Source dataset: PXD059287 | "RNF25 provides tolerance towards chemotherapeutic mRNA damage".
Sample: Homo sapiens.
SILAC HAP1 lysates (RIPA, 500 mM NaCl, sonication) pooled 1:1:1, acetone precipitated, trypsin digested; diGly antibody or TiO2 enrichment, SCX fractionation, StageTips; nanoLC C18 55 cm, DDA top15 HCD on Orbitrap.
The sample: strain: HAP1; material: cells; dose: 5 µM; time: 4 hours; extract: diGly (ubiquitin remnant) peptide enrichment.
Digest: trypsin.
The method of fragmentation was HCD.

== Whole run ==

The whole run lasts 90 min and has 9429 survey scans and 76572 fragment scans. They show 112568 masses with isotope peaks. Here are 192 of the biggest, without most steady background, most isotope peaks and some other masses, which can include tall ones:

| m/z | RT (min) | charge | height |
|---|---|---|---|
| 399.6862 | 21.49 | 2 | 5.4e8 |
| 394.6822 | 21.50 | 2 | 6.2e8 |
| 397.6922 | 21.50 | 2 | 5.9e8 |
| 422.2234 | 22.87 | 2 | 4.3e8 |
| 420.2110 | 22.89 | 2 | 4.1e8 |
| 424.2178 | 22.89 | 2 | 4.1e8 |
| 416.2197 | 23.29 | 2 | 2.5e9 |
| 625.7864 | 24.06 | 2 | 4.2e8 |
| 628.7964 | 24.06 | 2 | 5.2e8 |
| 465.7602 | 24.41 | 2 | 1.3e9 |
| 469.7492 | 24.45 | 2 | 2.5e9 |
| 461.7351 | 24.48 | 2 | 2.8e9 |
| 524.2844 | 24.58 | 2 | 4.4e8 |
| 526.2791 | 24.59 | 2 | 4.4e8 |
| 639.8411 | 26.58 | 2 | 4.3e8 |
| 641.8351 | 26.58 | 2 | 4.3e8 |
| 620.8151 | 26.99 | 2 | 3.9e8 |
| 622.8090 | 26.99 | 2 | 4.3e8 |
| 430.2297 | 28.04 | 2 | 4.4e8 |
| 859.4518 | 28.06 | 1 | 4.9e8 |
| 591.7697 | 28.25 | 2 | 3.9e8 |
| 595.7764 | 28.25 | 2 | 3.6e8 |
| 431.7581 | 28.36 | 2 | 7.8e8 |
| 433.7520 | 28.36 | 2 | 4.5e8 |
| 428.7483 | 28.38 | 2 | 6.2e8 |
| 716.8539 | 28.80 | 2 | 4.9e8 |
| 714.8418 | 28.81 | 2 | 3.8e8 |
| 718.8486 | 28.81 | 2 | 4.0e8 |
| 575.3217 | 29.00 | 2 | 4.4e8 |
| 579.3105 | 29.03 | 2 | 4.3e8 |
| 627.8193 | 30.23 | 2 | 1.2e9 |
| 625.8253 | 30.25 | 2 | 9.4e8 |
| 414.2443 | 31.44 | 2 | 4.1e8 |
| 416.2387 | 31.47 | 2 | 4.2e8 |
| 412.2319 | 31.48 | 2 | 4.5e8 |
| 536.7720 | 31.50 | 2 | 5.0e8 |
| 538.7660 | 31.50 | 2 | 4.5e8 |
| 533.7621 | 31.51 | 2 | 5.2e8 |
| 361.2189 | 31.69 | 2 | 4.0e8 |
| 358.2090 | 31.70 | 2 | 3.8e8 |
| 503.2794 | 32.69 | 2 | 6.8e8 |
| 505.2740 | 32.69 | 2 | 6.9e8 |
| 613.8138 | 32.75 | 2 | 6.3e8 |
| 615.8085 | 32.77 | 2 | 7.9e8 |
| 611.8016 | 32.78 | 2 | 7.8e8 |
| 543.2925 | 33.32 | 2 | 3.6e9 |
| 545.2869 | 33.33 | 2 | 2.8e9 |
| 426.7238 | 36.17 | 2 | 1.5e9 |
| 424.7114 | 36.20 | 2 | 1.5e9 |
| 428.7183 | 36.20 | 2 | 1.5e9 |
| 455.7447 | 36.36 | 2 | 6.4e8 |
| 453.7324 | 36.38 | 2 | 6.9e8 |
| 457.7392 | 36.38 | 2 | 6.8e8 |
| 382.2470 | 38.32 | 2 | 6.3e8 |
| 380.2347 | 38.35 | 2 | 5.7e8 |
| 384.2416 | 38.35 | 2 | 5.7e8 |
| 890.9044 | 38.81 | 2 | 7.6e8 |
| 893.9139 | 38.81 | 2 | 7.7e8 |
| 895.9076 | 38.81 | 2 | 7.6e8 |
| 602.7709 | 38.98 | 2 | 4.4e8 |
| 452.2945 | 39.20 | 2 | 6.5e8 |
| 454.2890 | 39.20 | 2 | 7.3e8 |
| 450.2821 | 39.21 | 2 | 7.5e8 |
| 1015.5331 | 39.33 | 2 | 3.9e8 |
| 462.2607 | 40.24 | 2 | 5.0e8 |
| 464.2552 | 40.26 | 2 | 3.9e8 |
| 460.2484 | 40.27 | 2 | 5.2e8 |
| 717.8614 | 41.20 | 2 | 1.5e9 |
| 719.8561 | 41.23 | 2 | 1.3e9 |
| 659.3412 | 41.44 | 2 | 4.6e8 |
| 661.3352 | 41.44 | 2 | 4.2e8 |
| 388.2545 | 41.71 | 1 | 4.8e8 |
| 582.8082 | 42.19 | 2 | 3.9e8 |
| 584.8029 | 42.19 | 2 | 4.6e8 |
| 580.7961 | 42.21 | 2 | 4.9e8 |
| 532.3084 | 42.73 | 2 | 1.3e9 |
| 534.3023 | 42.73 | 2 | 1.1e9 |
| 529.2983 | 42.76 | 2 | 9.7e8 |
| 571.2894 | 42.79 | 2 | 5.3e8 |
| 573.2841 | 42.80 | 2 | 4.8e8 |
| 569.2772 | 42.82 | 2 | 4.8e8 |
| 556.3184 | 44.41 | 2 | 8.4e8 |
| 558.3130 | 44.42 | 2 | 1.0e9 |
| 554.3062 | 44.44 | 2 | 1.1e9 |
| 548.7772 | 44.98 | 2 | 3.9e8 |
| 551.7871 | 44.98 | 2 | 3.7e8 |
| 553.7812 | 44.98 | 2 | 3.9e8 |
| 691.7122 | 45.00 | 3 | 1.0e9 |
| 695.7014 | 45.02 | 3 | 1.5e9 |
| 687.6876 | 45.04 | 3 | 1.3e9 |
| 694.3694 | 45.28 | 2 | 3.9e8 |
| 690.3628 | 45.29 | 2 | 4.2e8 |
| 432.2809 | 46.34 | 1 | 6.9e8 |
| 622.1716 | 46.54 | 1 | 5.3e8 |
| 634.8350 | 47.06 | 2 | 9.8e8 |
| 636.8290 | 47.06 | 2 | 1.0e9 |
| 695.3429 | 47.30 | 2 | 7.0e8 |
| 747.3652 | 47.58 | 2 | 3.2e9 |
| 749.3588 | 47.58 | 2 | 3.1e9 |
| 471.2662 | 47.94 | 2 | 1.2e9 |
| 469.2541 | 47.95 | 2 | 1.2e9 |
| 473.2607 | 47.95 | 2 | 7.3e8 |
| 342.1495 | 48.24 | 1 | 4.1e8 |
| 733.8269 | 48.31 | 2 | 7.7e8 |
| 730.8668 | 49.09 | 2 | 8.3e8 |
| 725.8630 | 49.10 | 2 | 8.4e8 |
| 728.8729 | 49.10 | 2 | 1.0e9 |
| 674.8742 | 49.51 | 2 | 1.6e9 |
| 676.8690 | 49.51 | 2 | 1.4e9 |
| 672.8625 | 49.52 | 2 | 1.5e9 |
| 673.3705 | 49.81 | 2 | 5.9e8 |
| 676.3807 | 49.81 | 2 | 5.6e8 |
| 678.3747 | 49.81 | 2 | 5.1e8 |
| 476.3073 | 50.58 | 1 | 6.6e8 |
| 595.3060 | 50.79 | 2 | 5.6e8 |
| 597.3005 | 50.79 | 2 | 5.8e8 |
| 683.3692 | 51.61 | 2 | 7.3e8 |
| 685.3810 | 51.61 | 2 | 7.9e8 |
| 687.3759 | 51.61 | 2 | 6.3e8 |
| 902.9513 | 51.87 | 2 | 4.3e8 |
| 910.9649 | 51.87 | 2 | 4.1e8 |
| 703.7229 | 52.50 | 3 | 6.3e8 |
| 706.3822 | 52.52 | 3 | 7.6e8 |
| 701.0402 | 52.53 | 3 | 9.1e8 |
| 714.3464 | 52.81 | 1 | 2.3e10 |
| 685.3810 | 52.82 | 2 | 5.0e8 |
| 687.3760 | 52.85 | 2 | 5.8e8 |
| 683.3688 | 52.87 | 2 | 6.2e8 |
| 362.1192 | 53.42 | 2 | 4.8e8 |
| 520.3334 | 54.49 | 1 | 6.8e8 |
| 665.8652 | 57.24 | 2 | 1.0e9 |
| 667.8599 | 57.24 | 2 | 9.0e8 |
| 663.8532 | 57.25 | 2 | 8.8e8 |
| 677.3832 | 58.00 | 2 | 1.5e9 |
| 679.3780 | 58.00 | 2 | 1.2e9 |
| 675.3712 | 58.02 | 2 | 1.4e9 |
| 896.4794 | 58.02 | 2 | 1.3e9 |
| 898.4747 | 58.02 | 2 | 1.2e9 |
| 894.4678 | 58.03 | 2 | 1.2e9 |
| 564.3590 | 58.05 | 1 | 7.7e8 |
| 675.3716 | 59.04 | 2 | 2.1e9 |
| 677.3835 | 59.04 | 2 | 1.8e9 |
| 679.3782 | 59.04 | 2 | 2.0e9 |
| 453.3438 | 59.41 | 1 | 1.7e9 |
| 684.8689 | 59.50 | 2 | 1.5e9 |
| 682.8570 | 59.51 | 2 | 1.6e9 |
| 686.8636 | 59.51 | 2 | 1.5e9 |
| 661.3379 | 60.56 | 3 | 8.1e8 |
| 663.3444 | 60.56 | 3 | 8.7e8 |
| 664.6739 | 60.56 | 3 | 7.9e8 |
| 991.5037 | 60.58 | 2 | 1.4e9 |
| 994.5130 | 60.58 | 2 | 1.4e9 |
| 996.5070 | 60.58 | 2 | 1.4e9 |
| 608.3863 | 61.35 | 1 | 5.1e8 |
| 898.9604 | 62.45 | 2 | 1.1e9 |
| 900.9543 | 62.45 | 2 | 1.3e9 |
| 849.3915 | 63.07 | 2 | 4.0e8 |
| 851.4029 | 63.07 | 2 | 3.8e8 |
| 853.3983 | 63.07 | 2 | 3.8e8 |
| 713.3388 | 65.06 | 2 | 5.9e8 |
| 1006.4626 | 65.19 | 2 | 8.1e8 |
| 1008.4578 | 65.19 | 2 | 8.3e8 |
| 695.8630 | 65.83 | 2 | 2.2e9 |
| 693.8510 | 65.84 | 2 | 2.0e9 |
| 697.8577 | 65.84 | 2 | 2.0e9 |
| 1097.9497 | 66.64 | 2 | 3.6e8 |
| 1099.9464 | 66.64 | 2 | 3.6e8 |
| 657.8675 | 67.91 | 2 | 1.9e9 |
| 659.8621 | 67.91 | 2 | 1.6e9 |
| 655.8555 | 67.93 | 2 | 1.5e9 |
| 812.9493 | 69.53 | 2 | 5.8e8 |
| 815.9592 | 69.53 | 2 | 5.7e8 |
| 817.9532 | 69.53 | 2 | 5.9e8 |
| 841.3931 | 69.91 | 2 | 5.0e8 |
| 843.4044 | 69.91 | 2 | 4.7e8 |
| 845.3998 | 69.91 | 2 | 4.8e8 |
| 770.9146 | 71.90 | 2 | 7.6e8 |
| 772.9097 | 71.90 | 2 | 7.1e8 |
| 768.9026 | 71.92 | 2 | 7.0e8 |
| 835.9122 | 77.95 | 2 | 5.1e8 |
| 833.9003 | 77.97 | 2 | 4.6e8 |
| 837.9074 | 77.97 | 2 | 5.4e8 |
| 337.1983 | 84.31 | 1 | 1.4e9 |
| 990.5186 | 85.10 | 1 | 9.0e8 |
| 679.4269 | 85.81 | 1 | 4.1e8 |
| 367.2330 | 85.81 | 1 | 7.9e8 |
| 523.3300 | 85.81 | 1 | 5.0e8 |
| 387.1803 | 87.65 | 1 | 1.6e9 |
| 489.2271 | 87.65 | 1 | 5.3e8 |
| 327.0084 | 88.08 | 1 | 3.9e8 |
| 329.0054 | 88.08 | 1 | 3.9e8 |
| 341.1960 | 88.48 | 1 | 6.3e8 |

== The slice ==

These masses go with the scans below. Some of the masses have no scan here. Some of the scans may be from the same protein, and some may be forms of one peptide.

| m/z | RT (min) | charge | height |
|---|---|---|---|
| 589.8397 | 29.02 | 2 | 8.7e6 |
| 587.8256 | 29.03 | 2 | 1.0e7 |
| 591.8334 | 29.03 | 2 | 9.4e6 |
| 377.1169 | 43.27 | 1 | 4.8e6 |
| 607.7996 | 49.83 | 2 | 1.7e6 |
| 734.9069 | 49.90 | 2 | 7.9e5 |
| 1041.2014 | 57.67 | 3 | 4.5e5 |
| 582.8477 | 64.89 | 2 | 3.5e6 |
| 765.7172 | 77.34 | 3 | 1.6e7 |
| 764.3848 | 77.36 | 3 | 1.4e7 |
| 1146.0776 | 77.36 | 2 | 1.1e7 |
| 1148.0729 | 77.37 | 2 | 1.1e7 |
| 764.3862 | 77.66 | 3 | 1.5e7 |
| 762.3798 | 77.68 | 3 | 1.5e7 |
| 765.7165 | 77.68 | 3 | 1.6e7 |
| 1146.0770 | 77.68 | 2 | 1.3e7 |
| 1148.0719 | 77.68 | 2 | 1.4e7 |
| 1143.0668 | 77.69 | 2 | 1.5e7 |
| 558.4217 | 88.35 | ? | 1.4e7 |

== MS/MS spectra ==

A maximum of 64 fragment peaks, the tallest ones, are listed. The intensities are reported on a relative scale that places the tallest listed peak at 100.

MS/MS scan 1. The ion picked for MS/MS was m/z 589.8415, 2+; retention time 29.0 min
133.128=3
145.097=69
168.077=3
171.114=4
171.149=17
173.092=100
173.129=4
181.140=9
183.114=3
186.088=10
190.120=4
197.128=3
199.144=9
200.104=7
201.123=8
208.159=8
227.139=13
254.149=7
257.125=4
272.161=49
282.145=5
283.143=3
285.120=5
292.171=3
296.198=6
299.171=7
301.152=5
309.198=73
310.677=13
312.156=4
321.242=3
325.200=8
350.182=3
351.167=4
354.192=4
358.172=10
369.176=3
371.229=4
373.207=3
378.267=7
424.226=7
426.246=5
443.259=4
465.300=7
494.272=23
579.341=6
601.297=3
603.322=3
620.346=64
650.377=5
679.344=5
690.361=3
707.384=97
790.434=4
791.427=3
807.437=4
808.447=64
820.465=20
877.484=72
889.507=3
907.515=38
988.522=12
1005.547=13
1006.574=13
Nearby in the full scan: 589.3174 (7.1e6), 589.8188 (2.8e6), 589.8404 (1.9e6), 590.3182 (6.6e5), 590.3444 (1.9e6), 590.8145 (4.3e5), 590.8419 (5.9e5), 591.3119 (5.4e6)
Interpretation: TAVVTGANSGIGK[Label:2H(4)]
ID confidence: 0.99
From: Dehydrogenase/reductase SDR family member 13 (DHRS13, Q6UX07)
Matched peaks:
133.128 y1-H2O
145.097 a2
171.114 internal-AV
171.149 internal-VV-CO
173.092 b2
173.129 internal-VT-CO
183.114 internal-VT-H2O
186.088 internal-AN
199.144 internal-VV
201.123 internal-VT
208.159 y2
254.149 b3-H2O
272.161 b3
321.242 y3
371.229 b4
378.267 y4
465.300 y5
579.341 y6
650.377 y7
790.434 y9-H2O
791.427 y9-NH3
808.447 y9
889.507 y10-H2O
907.515 y10
1006.574 y11

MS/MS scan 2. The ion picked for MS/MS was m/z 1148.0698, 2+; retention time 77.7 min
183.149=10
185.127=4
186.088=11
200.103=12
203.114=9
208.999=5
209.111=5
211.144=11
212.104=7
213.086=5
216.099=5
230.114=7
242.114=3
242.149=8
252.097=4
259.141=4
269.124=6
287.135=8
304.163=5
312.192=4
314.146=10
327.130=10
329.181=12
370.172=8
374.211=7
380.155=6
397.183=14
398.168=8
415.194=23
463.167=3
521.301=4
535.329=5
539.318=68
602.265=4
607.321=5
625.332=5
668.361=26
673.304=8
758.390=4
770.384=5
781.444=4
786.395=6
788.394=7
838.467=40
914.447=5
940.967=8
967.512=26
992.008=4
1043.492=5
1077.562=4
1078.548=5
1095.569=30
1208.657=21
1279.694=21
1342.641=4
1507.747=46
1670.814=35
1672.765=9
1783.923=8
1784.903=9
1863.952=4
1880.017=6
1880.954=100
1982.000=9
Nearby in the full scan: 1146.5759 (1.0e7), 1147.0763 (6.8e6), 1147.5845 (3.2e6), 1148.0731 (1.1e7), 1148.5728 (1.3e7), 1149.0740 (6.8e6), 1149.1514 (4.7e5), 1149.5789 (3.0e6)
Interpretation: GGAQTPLYC[+125.0477]ALQEGIEPLSGR[+10.0083]
ID confidence: 0.90
From: Dehydrogenase/reductase SDR family member 13 (DHRS13, Q6UX07)
Matched peaks:
183.149 internal-PL-CO
185.127 y1
186.088 b3
200.103 internal-AQ
211.144 internal-PL
212.104 internal-QT-H2O
230.114 internal-QT
242.149 y2
312.192 internal-TPL
314.146 b4
329.181 y3
397.183 b5-H2O
398.168 b5-NH3
415.194 b5
463.167 internal-YC[+125.0477]A
539.318 y5
602.265 internal-PLYC[+125.0477]
607.321 b7-H2O
625.332 b7
668.361 y6
673.304 internal-PLYC[+125.0477]A
770.384 b8-H2O
781.444 y7
788.394 b8
838.467 y8
967.512 y9
1077.562 y10-H2O
1078.548 y10-NH3
1095.569 y10
1208.657 y11
1279.694 y12
1507.747 y13
1670.814 y14
1880.954 y16
1982.000 y17

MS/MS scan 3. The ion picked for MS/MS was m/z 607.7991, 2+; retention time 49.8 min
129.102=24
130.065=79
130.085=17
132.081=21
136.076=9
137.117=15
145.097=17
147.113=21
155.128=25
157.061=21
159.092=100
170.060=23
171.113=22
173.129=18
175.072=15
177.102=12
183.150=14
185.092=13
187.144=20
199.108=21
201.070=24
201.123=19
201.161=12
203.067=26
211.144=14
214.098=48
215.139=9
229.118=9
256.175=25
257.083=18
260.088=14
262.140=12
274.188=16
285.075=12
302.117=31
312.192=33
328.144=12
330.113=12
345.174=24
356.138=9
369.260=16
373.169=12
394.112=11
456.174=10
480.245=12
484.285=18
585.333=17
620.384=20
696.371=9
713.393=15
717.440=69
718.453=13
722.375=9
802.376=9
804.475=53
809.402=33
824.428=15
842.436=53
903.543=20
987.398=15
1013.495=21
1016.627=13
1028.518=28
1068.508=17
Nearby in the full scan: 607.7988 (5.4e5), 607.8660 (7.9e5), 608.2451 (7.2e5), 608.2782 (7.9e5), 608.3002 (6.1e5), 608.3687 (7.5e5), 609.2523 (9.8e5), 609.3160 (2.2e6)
Interpretation: WWEQTDLTK[Label:13C(6)15N(2)]
ID confidence: 0.99
From: Leucine-rich repeat-containing protein 40 (LRRC40, Q9H9A6)
Matched peaks:
137.117 y1-H2O
155.128 y1
159.092 imm W
256.175 y2
345.174 a2
369.260 y3
373.169 b2
484.285 y4
585.333 y5
696.371 y6-NH3
713.393 y6
824.428 y7-H2O
842.436 y7
1028.518 y8

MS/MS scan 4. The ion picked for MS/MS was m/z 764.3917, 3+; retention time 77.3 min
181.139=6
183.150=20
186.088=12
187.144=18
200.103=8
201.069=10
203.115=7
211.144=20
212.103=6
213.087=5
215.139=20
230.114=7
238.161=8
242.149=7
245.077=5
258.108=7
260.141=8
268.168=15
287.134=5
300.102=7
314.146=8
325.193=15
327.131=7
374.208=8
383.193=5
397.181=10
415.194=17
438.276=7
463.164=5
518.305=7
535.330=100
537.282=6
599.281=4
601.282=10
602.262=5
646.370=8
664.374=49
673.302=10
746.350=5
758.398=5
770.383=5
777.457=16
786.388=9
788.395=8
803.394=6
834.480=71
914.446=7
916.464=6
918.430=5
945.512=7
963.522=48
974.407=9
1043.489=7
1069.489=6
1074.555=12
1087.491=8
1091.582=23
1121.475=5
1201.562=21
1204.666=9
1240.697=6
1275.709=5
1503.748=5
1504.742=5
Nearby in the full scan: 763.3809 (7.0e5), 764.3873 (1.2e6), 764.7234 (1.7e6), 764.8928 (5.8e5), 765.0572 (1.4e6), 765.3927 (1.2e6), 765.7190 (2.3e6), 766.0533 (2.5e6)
Compared with scan 2, the neutral mass is about 3.97 Da lighter. The peaks in common include that scan's b3, b4, b5 and b8. Shifted by that mass: scan 2's y6 to 664.374, y7 to 777.457, y8 to 834.480, y9 to 963.522, y10 to 1091.582.
Interpretation: GGAQTPLYC[+125.0477]ALQEGIEPLSGR[+6.0201]
ID confidence: 0.90
From: Dehydrogenase/reductase SDR family member 13 (DHRS13, Q6UX07)
Matched peaks:
181.139 y1
183.150 internal-PL-CO
186.088 b3
200.103 internal-AQ
211.144 internal-PL
212.103 internal-QT-H2O
230.114 internal-QT
238.161 y2
242.149 internal-LQ
258.108 internal-QE
268.168 y5^2
300.102 internal-C[+125.0477]A
314.146 b4
325.193 y3
374.208 internal-PLY
397.181 b5-H2O
415.194 b5
438.276 y4
463.164 internal-YC[+125.0477]A
518.305 y5-NH3
535.330 y5
602.262 internal-PLYC[+125.0477]
664.374 y6
673.302 internal-PLYC[+125.0477]A
770.383 b8-H2O
777.457 y7
786.388 internal-PLYC[+125.0477]AL
788.395 b8
834.480 y8
945.512 y9-H2O
963.522 y9
1069.489 b10-H2O
1074.555 y10-NH3
1087.491 b10
1091.582 y10
1204.666 y11
1275.709 y12
1503.748 y13
1504.742 y13+i

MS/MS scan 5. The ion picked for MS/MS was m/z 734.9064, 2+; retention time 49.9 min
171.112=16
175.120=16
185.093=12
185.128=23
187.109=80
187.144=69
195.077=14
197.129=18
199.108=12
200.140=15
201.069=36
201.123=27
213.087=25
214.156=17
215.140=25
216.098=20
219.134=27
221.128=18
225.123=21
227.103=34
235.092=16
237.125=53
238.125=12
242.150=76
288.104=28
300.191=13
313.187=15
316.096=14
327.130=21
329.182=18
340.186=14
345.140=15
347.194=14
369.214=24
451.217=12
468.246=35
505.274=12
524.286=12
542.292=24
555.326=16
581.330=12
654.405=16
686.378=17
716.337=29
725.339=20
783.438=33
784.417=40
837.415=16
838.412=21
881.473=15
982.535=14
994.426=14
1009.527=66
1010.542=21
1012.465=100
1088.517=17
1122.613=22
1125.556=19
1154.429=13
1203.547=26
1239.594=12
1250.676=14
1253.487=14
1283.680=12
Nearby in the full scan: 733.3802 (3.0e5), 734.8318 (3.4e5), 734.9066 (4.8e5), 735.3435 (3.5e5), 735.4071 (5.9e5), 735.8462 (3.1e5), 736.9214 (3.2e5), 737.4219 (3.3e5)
Interpretation: IQAK[GG]VEPEIQLS
ID confidence: 0.99
From: Dehydrogenase/reductase SDR family member 13 (DHRS13, Q6UX07)
Matched peaks:
201.123 y2-H2O
214.156 a2
219.134 y2
225.123 b2-NH3
242.150 b2
313.187 b3
329.182 y3-H2O
340.186 internal-PEI
347.194 y3
468.246 internal-PEIQ
505.274 b8^2
542.292 internal-AK[GG]VE
555.326 b4
581.330 internal-PEIQL
686.378 y6
783.438 b6
1009.527 b8
1122.613 b9
1250.676 b10

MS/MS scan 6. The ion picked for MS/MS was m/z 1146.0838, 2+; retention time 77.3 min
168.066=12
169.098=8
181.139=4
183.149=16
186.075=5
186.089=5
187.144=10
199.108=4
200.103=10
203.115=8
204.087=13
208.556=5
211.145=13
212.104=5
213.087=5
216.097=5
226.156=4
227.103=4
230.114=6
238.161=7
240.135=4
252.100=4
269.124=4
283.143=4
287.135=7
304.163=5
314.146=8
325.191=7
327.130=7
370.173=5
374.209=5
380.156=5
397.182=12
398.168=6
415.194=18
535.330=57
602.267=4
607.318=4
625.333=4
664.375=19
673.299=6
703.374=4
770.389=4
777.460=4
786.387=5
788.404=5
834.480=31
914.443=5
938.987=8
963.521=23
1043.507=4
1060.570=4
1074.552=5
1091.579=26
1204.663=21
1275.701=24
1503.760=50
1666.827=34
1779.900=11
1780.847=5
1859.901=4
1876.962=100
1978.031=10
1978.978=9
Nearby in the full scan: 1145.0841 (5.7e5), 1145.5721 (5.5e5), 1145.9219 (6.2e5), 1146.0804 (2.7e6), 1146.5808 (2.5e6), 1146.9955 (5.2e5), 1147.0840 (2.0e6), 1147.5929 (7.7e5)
Same neutral mass as scan 4, at another charge and at about the same time. The peaks in common include that scan's y6, y7, y8, y9, y10, y11, y12 and y13.
Interpretation: GGAQTPLYC[+125.0477]ALQEGIEPLSGR[+6.0201]
ID confidence: 0.90
From: Dehydrogenase/reductase SDR family member 13 (DHRS13, Q6UX07)
Matched peaks:
181.139 y1
183.149 internal-PL-CO
186.089 b3
199.108 internal-TP
200.103 internal-AQ
211.145 internal-PL
212.104 internal-QT-H2O
227.103 internal-EP
230.114 internal-QT
238.161 y2
314.146 b4
325.191 y3
374.209 internal-PLY
397.182 b5-H2O
398.168 b5-NH3
415.194 b5
535.330 y5
602.267 internal-PLYC[+125.0477]
607.318 b7-H2O
625.333 b7
664.375 y6
673.299 internal-PLYC[+125.0477]A
770.389 b8-H2O
777.460 y7
786.387 internal-PLYC[+125.0477]AL
788.404 b8
834.480 y8
938.987 y16^2
963.521 y9
1074.552 y10-NH3
1091.579 y10
1204.663 y11
1275.701 y12
1503.760 y13
1666.827 y14
1779.900 y15
1876.962 y16

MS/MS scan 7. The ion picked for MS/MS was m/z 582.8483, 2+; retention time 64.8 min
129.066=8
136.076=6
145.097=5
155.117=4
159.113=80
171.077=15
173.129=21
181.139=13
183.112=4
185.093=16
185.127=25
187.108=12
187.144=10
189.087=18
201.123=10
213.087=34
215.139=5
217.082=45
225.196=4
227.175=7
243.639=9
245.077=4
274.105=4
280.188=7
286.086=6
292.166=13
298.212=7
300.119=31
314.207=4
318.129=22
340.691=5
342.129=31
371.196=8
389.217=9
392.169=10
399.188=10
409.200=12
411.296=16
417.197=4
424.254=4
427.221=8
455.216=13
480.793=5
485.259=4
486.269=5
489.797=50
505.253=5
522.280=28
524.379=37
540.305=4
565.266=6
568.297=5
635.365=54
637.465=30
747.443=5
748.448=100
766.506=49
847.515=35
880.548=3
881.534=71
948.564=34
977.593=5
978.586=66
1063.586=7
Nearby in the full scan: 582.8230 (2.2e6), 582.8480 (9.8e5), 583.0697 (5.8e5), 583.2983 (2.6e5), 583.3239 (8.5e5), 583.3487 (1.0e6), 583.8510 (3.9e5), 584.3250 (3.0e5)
Interpretation: SVPDEIILLR[Label:13C(6)15N(4)]
ID confidence: 0.99
From: Leucine-rich repeat-containing protein 40 (LRRC40, Q9H9A6)
Matched peaks:
159.113 a2
185.127 y1
187.108 b2
298.212 y2
342.129 internal-PDE
399.188 b4
411.296 y3
455.216 internal-PDEI
480.793 y8-H2O^2
489.797 y8^2
524.379 y4
568.297 internal-PDEII
637.465 y5
766.506 y6
881.534 y7
978.586 y8

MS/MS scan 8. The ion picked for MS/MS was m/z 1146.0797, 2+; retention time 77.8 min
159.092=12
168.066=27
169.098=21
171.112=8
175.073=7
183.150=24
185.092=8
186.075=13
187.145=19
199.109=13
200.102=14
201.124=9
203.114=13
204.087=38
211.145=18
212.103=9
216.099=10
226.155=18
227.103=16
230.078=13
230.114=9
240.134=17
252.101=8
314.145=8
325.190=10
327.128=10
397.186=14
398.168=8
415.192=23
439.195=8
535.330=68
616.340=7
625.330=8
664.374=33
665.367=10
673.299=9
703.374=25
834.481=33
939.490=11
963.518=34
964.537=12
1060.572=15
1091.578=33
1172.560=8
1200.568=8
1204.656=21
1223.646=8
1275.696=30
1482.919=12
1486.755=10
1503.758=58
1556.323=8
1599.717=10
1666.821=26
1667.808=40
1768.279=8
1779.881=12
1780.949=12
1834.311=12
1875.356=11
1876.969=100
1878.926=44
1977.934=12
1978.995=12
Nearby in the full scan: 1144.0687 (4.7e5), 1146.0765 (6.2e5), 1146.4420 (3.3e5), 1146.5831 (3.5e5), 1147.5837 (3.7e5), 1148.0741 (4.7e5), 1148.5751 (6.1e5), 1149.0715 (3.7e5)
The same precursor as scan 6. Shared peaks include scan 6's y9, y10, y11, y12, y13, y14, y15 and y16.
Interpretation: GGAQTPLYC[+125.0477]ALQEGIEPLSGR[+6.0201]
ID confidence: 0.90
From: Dehydrogenase/reductase SDR family member 13 (DHRS13, Q6UX07)
Matched peaks:
171.112 internal-GI
183.150 internal-PL-CO
199.109 internal-TP
200.102 internal-AQ
201.124 internal-LS
211.145 internal-PL
212.103 internal-QT-H2O
227.103 internal-EP
230.114 internal-QT
314.145 b4
325.190 y3
397.186 b5-H2O
398.168 b5-NH3
415.192 b5
535.330 y5
625.330 b7
664.374 y6
673.299 internal-PLYC[+125.0477]A
834.481 y8
963.518 y9
1091.578 y10
1200.568 b11
1204.656 y11
1275.696 y12
1503.758 y13
1666.821 y14
1779.881 y15
1876.969 y16

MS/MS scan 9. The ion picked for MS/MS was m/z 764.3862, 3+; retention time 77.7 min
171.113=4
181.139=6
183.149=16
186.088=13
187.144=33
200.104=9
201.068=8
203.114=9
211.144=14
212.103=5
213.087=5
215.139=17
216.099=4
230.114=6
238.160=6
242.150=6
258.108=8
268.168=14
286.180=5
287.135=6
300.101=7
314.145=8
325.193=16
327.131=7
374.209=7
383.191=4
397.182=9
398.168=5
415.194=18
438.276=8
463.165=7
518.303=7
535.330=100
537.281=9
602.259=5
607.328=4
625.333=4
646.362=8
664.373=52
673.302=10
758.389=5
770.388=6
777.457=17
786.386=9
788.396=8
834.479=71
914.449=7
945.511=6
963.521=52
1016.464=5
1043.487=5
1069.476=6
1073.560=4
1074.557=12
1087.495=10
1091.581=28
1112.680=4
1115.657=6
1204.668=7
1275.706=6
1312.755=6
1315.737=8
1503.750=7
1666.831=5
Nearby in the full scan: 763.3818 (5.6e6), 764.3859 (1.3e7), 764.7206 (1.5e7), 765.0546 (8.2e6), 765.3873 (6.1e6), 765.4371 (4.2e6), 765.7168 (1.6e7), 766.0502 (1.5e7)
The same neutral mass as scan 8, at another charge and at about the same time. Shared peaks include scan 8's y6, y8, y9, y10, y11, y12, y13 and y14.
Interpretation: GGAQTPLYC[+125.0477]ALQEGIEPLSGR[+6.0201]
ID confidence: 0.90
From: Dehydrogenase/reductase SDR family member 13 (DHRS13, Q6UX07)
Matched peaks:
171.113 internal-GI
181.139 y1
183.149 internal-PL-CO
186.088 b3
200.104 internal-AQ
211.144 internal-PL
212.103 internal-QT-H2O
230.114 internal-QT
238.160 y2
242.150 internal-LQ
258.108 internal-QE
268.168 y5^2
300.101 internal-C[+125.0477]A
314.145 b4
325.193 y3
374.209 internal-PLY
397.182 b5-H2O
398.168 b5-NH3
415.194 b5
438.276 y4
463.165 internal-YC[+125.0477]A
518.303 y5-NH3
535.330 y5
607.328 b7-H2O
625.333 b7
646.362 y6-H2O
664.373 y6
673.302 internal-PLYC[+125.0477]A
758.389 p-H2O^3
770.388 b8-H2O
777.457 y7
786.386 internal-PLYC[+125.0477]AL
788.396 b8
834.479 y8
945.511 y9-H2O
963.521 y9
1016.464 b9
1069.476 b10-H2O
1073.560 y10-H2O
1074.557 y10-NH3
1087.495 b10
1091.581 y10
1204.668 y11
1275.706 y12
1503.750 y13
1666.831 y14

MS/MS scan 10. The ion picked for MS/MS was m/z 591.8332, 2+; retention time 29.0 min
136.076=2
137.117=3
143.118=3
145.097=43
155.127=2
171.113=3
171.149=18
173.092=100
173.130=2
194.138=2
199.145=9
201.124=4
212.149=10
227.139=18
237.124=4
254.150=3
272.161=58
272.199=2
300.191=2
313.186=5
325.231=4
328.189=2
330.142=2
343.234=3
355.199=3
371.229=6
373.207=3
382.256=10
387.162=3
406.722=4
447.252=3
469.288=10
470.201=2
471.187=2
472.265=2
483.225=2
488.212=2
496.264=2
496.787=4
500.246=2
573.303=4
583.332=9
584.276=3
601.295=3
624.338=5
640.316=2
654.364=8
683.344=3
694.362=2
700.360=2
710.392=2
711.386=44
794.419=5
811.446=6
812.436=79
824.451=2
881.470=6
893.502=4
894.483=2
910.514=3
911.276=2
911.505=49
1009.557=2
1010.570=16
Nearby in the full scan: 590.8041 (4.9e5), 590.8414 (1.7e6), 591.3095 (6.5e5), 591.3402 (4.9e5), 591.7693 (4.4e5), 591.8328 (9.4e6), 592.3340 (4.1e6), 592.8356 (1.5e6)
Compared with scan 1, the neutral mass is about 3.98 Da heavier. Shared peaks include that scan's b2, b3 and b4. Moved by the same mass: scan 1's y2 to 212.149, y3 to 325.231, y4 to 382.256, y5 to 469.288, y6 to 583.332.
Interpretation: TAVVTGANSGIGK[Label:13C(6)15N(2)]
ID confidence: 0.99
From: Dehydrogenase/reductase SDR family member 13 (DHRS13, Q6UX07)
Matched peaks:
137.117 y1-H2O
143.118 internal-AV-CO
145.097 a2
155.127 y1
171.113 internal-AV
171.149 internal-VV-CO
173.092 b2
173.130 internal-VT-CO
194.138 y2-H2O
199.145 internal-VV
201.124 internal-VT
212.149 y2
254.150 b3-H2O
272.161 b3
300.191 internal-VVT
325.231 y3
330.142 internal-GANS
343.234 a4
371.229 b4
382.256 y4
406.722 y9^2
447.252 y10-H2O^2
469.288 y5
496.787 y11-H2O^2
583.332 y6
654.364 y7
694.362 y8-NH3
711.386 y8
794.419 y9-H2O
812.436 y9
893.502 y10-H2O
894.483 y10-NH3
911.505 y10
1010.570 y11

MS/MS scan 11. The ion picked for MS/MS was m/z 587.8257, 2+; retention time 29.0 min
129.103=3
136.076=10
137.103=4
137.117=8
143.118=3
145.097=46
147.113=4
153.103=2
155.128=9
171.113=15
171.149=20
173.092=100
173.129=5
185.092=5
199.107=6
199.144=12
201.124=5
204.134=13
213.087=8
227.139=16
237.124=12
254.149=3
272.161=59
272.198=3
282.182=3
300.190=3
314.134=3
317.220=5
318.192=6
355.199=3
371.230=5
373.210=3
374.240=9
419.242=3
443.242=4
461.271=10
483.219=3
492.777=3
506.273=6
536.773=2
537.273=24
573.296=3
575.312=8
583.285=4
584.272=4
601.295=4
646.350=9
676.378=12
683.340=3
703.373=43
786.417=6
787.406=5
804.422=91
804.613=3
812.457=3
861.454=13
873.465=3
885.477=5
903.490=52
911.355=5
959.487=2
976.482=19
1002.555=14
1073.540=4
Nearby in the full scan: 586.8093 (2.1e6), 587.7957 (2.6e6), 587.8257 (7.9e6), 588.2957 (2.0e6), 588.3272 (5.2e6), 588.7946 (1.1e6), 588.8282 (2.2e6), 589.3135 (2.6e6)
Compared with scan 1, this peptide measures about 4.03 Da lighter. Shared peaks include that scan's b2, b3 and b4. Moved by the same mass: scan 1's y3 to 317.220, y4 to 374.240, y5 to 461.271, y6 to 575.312, y7 to 646.350.
Interpretation: TAVVTGANSGIGK
ID confidence: 0.99
From: Dehydrogenase/reductase SDR family member 13 (DHRS13, Q6UX07)
Matched peaks:
129.103 y1-H2O
143.118 internal-AV-CO
145.097 a2
147.113 y1
171.113 internal-AV
171.149 internal-VV-CO
173.092 b2
173.129 internal-VT-CO
199.144 internal-VV
201.124 internal-VT
204.134 y2
254.149 b3-H2O
272.161 b3
300.190 y3-NH3
317.220 y3
371.230 b4
374.240 y4
443.242 y10-H2O^2
461.271 y5
492.777 y11-H2O^2
575.312 y6
646.350 y7
703.373 y8
786.417 y9-H2O
804.422 y9
885.477 y10-H2O
903.490 y10
1002.555 y11

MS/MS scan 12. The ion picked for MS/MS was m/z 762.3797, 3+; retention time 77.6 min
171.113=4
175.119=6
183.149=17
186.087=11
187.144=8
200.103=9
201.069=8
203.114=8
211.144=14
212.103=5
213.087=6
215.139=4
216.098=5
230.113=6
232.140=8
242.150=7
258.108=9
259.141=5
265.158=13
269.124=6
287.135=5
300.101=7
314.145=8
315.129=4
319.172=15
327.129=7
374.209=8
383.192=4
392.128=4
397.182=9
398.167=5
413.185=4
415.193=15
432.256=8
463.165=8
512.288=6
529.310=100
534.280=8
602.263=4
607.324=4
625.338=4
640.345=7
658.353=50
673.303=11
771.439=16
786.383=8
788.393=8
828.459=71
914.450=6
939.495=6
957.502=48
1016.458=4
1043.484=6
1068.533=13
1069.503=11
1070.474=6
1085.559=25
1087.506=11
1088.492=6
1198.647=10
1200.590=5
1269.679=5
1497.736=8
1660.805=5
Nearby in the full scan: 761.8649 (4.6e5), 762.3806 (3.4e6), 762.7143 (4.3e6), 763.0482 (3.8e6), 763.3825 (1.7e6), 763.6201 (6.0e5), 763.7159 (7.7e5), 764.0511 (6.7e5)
Compared with scan 9, this peptide measures about 6.02 Da lighter. Shared peaks include that scan's b3, b4, b5, b7, b8 and b9. Shifted by that mass: that scan's y1 to 175.119, y2 to 232.140, y3 to 319.172, y4 to 432.256, y5 to 529.310.
Interpretation: GGAQTPLYC[+125.0477]ALQEGIEPLSGR
ID confidence: 0.90
From: Dehydrogenase/reductase SDR family member 13 (DHRS13, Q6UX07)
Matched peaks:
171.113 internal-GI
175.119 y1
183.149 internal-PL-CO
186.087 b3
200.103 internal-AQ
211.144 internal-PL
212.103 internal-QT-H2O
230.113 internal-QT
232.140 y2
242.150 internal-LQ
258.108 internal-QE
265.158 y5^2
300.101 internal-C[+125.0477]A
314.145 b4
315.129 internal-QEG
319.172 y3
374.209 internal-PLY
392.128 internal-YC[+125.0477]
397.182 b5-H2O
398.167 b5-NH3
413.185 internal-C[+125.0477]AL
415.193 b5
432.256 y4
463.165 internal-YC[+125.0477]A
512.288 y5-NH3
529.310 y5
534.280 y10-H2O^2
602.263 internal-PLYC[+125.0477]
607.324 b7-H2O
625.338 b7
640.345 y6-H2O
658.353 y6
673.303 internal-PLYC[+125.0477]A
771.439 y7
786.383 internal-PLYC[+125.0477]AL
788.393 b8
828.459 y8
939.495 y9-H2O
957.502 y9
1016.458 b9
1068.533 y10-NH3
1070.474 b10-NH3
1085.559 y10
1198.647 y11
1269.679 y12
1497.736 y13
1660.805 y14

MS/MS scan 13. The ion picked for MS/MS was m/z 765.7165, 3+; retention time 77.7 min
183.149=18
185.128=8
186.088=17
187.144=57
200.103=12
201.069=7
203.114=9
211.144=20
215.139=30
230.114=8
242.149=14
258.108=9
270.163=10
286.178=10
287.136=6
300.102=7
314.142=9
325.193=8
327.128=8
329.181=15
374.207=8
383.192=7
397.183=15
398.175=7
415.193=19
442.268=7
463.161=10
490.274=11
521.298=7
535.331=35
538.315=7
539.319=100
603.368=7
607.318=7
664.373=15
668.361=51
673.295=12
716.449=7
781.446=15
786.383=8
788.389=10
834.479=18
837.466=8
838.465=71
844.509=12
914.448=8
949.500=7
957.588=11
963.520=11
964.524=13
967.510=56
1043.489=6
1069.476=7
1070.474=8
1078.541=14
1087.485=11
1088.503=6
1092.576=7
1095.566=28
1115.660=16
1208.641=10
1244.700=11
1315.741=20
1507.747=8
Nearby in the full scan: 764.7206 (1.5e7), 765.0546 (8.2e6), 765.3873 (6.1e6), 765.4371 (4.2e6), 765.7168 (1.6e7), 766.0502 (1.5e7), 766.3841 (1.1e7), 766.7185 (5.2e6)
The same neutral mass as scan 2, in a different charge state and at about the same time. The peaks in common include scan 2's y5, y6, y7, y8, y9, y10, y11 and y13.
Interpretation: GGAQTPLYC[+125.0477]ALQEGIEPLSGR[+10.0083]
ID confidence: 0.90
From: Dehydrogenase/reductase SDR family member 13 (DHRS13, Q6UX07)
Matched peaks:
183.149 internal-PL-CO
185.128 y1
186.088 b3
200.103 internal-AQ
211.144 internal-PL
230.114 internal-QT
242.149 y2
258.108 internal-QE
270.163 y5^2
300.102 internal-C[+125.0477]A
314.142 b4
329.181 y3
374.207 internal-PLY
397.183 b5-H2O
415.193 b5
442.268 y4
539.319 y5
607.318 b7-H2O
668.361 y6
781.446 y7
786.383 internal-PLYC[+125.0477]AL
788.389 b8
838.465 y8
949.500 y9-H2O
967.510 y9
1069.476 b10-H2O
1070.474 b10-H2O+i
1078.541 y10-NH3
1087.485 b10
1095.566 y10
1208.641 y11
1507.747 y13

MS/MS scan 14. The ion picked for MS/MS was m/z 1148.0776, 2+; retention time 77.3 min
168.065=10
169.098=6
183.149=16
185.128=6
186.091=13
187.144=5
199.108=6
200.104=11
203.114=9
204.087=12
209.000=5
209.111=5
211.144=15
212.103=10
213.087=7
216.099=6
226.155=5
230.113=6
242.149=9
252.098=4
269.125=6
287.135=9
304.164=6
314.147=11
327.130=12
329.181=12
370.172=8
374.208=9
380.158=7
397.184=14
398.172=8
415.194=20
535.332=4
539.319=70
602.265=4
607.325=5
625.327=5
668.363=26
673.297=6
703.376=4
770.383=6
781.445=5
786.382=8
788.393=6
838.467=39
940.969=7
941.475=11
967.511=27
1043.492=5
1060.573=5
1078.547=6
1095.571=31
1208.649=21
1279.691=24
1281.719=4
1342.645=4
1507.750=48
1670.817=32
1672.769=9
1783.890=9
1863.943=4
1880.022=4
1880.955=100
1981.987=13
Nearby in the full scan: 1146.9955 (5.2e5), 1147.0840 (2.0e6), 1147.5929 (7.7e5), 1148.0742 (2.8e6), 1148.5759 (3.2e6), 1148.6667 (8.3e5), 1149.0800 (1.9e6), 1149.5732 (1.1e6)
The same neutral mass as scan 13, in a different charge state and at about the same time. Shared peaks include scan 13's y5, y6, y7, y8, y9, y10, y11 and y13.
Interpretation: GGAQTPLYC[+125.0477]ALQEGIEPLSGR[+10.0083]
ID confidence: 0.90
From: Dehydrogenase/reductase SDR family member 13 (DHRS13, Q6UX07)
Matched peaks:
183.149 internal-PL-CO
185.128 y1
186.091 b3
199.108 internal-TP
200.104 internal-AQ
211.144 internal-PL
212.103 internal-QT-H2O
230.113 internal-QT
242.149 y2
314.147 b4
329.181 y3
374.208 internal-PLY
397.184 b5-H2O
398.172 b5-NH3
415.194 b5
539.319 y5
602.265 internal-PLYC[+125.0477]
607.325 b7-H2O
625.327 b7
668.363 y6
770.383 b8-H2O
781.445 y7
786.382 internal-PLYC[+125.0477]AL
788.393 b8
838.467 y8
967.511 y9
1078.547 y10-NH3
1095.571 y10
1208.649 y11
1279.691 y12
1507.750 y13
1670.817 y14
1783.890 y15
1880.955 y16
1981.987 y17

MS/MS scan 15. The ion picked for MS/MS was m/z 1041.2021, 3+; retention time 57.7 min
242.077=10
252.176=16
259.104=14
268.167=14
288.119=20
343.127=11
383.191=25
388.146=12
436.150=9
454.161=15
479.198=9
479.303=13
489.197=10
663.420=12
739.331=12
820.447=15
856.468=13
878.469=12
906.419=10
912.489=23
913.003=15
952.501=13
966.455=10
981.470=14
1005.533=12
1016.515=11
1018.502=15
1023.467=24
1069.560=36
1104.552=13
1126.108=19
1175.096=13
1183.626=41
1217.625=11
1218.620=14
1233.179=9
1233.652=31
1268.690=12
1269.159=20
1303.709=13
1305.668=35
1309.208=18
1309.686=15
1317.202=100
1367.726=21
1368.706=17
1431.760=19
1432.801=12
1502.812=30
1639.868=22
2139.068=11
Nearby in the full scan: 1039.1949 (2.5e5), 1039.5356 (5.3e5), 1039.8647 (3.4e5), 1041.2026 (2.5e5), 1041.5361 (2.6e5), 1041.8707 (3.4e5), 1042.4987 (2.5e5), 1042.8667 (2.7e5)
Interpretation: SNGETPAVDIGAADLAHAQQQQQQALQVAR[Label:13C(6)]
ID confidence: 0.99
From: Forkhead box protein P1 (FOXP1, Q9H334)
Matched peaks:
242.077 b3-NH3
252.176 y2
259.104 b3
268.167 internal-PAV
288.119 internal-GET
383.191 internal-PAVD
388.146 b4
479.303 y4
489.197 b5
663.420 y6
739.331 b8-NH3
820.447 y14^2
912.489 y16^2
966.455 b10-H2O
1005.533 y18^2
1023.467 b11-H2O
1069.560 y20^2
1126.108 y21^2
1175.096 y22-NH3^2
1183.626 y22^2
1268.690 y24^2
1303.709 y11
1317.202 y25^2
1367.726 y26^2
1431.760 y12
1502.812 y13
1639.868 y14

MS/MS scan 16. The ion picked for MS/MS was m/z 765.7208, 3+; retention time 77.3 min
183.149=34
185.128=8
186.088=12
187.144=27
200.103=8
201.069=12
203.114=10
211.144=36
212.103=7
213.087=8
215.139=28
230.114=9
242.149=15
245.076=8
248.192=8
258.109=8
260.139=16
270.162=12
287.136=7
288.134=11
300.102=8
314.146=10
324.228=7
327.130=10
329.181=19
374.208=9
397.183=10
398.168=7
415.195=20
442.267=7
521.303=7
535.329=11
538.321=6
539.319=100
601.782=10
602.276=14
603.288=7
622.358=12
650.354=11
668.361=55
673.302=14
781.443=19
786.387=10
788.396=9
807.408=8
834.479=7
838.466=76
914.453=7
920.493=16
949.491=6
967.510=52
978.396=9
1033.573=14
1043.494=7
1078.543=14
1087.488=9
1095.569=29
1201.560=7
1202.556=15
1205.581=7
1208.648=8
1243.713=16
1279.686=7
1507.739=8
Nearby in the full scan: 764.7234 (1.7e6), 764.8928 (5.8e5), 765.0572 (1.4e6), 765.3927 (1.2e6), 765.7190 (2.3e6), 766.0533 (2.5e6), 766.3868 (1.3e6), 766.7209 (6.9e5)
The same neutral mass as scan 14, in a different charge state and at about the same time. The peaks in common include that scan's y6, y7, y8, y9, y10, y11, y12 and y13.
Interpretation: GGAQTPLYC[+125.0477]ALQEGIEPLSGR[+10.0083]
ID confidence: 0.90
From: Dehydrogenase/reductase SDR family member 13 (DHRS13, Q6UX07)
Matched peaks:
183.149 internal-PL-CO
185.128 y1
186.088 b3
200.103 internal-AQ
211.144 internal-PL
212.103 internal-QT-H2O
230.114 internal-QT
242.149 y2
258.109 internal-QE
270.162 y5^2
300.102 internal-C[+125.0477]A
314.146 b4
329.181 y3
374.208 internal-PLY
397.183 b5-H2O
398.168 b5-NH3
415.195 b5
442.267 y4
521.303 y5-H2O
539.319 y5
650.354 y6-H2O
668.361 y6
673.302 internal-PLYC[+125.0477]A
781.443 y7
786.387 internal-PLYC[+125.0477]AL
788.396 b8
838.466 y8
949.491 y9-H2O
967.510 y9
1078.543 y10-NH3
1087.488 b10
1095.569 y10
1208.648 y11
1279.686 y12
1507.739 y13

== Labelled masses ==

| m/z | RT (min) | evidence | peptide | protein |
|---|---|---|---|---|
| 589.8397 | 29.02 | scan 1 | TAVVTGANSGIGK[Label:2H(4)] | DHRS13 |
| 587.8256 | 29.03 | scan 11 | TAVVTGANSGIGK | DHRS13 |
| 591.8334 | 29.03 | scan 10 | TAVVTGANSGIGK[Label:13C(6)15N(2)] | DHRS13 |
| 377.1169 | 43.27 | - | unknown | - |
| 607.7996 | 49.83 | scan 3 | WWEQTDLTK[Label:13C(6)15N(2)] | LRRC40 |
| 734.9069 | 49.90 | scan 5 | IQAK[GG]VEPEIQLS | DHRS13 |
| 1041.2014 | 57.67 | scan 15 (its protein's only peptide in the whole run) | SNGETPAVDIGAADLAHAQQQQQQALQVAR[Label:13C(6)] | FOXP1 (rests on one peptide) |
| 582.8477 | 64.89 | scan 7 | SVPDEIILLR[Label:13C(6)15N(4)] | LRRC40 |
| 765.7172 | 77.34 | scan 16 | GGAQTPLYC[+125.0477]ALQEGIEPLSGR[+10.0083] | DHRS13 |
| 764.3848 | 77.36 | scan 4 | GGAQTPLYC[+125.0477]ALQEGIEPLSGR[+6.0201] | DHRS13 |
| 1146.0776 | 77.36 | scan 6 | GGAQTPLYC[+125.0477]ALQEGIEPLSGR[+6.0201] | DHRS13 |
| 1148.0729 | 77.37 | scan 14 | GGAQTPLYC[+125.0477]ALQEGIEPLSGR[+10.0083] | DHRS13 |
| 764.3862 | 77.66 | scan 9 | GGAQTPLYC[+125.0477]ALQEGIEPLSGR[+6.0201] | DHRS13 |
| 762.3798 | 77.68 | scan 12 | GGAQTPLYC[+125.0477]ALQEGIEPLSGR | DHRS13 |
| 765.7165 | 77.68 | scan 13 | GGAQTPLYC[+125.0477]ALQEGIEPLSGR[+10.0083] | DHRS13 |
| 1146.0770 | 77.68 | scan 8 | GGAQTPLYC[+125.0477]ALQEGIEPLSGR[+6.0201] | DHRS13 |
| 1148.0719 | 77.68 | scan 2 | GGAQTPLYC[+125.0477]ALQEGIEPLSGR[+10.0083] | DHRS13 |
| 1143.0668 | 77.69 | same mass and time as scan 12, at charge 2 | GGAQTPLYC[+125.0477]ALQEGIEPLSGR | DHRS13 |
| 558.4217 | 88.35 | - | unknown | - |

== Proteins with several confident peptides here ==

- Scans 1, 2, 4, 5, 6, 8, 9, 10, 11, 12, 13, 14 and 16: 3 peptides of Dehydrogenase/reductase SDR family member 13 (DHRS13, Q6UX07). These scans cover residues 38-50, 260-280 and 366-377 of its 377 residues.
- Scans 3 and 7: 2 peptides of Leucine-rich repeat-containing protein 40 (LRRC40, Q9H9A6). These scans cover residues 78-86 and 303-312 of its 602 residues.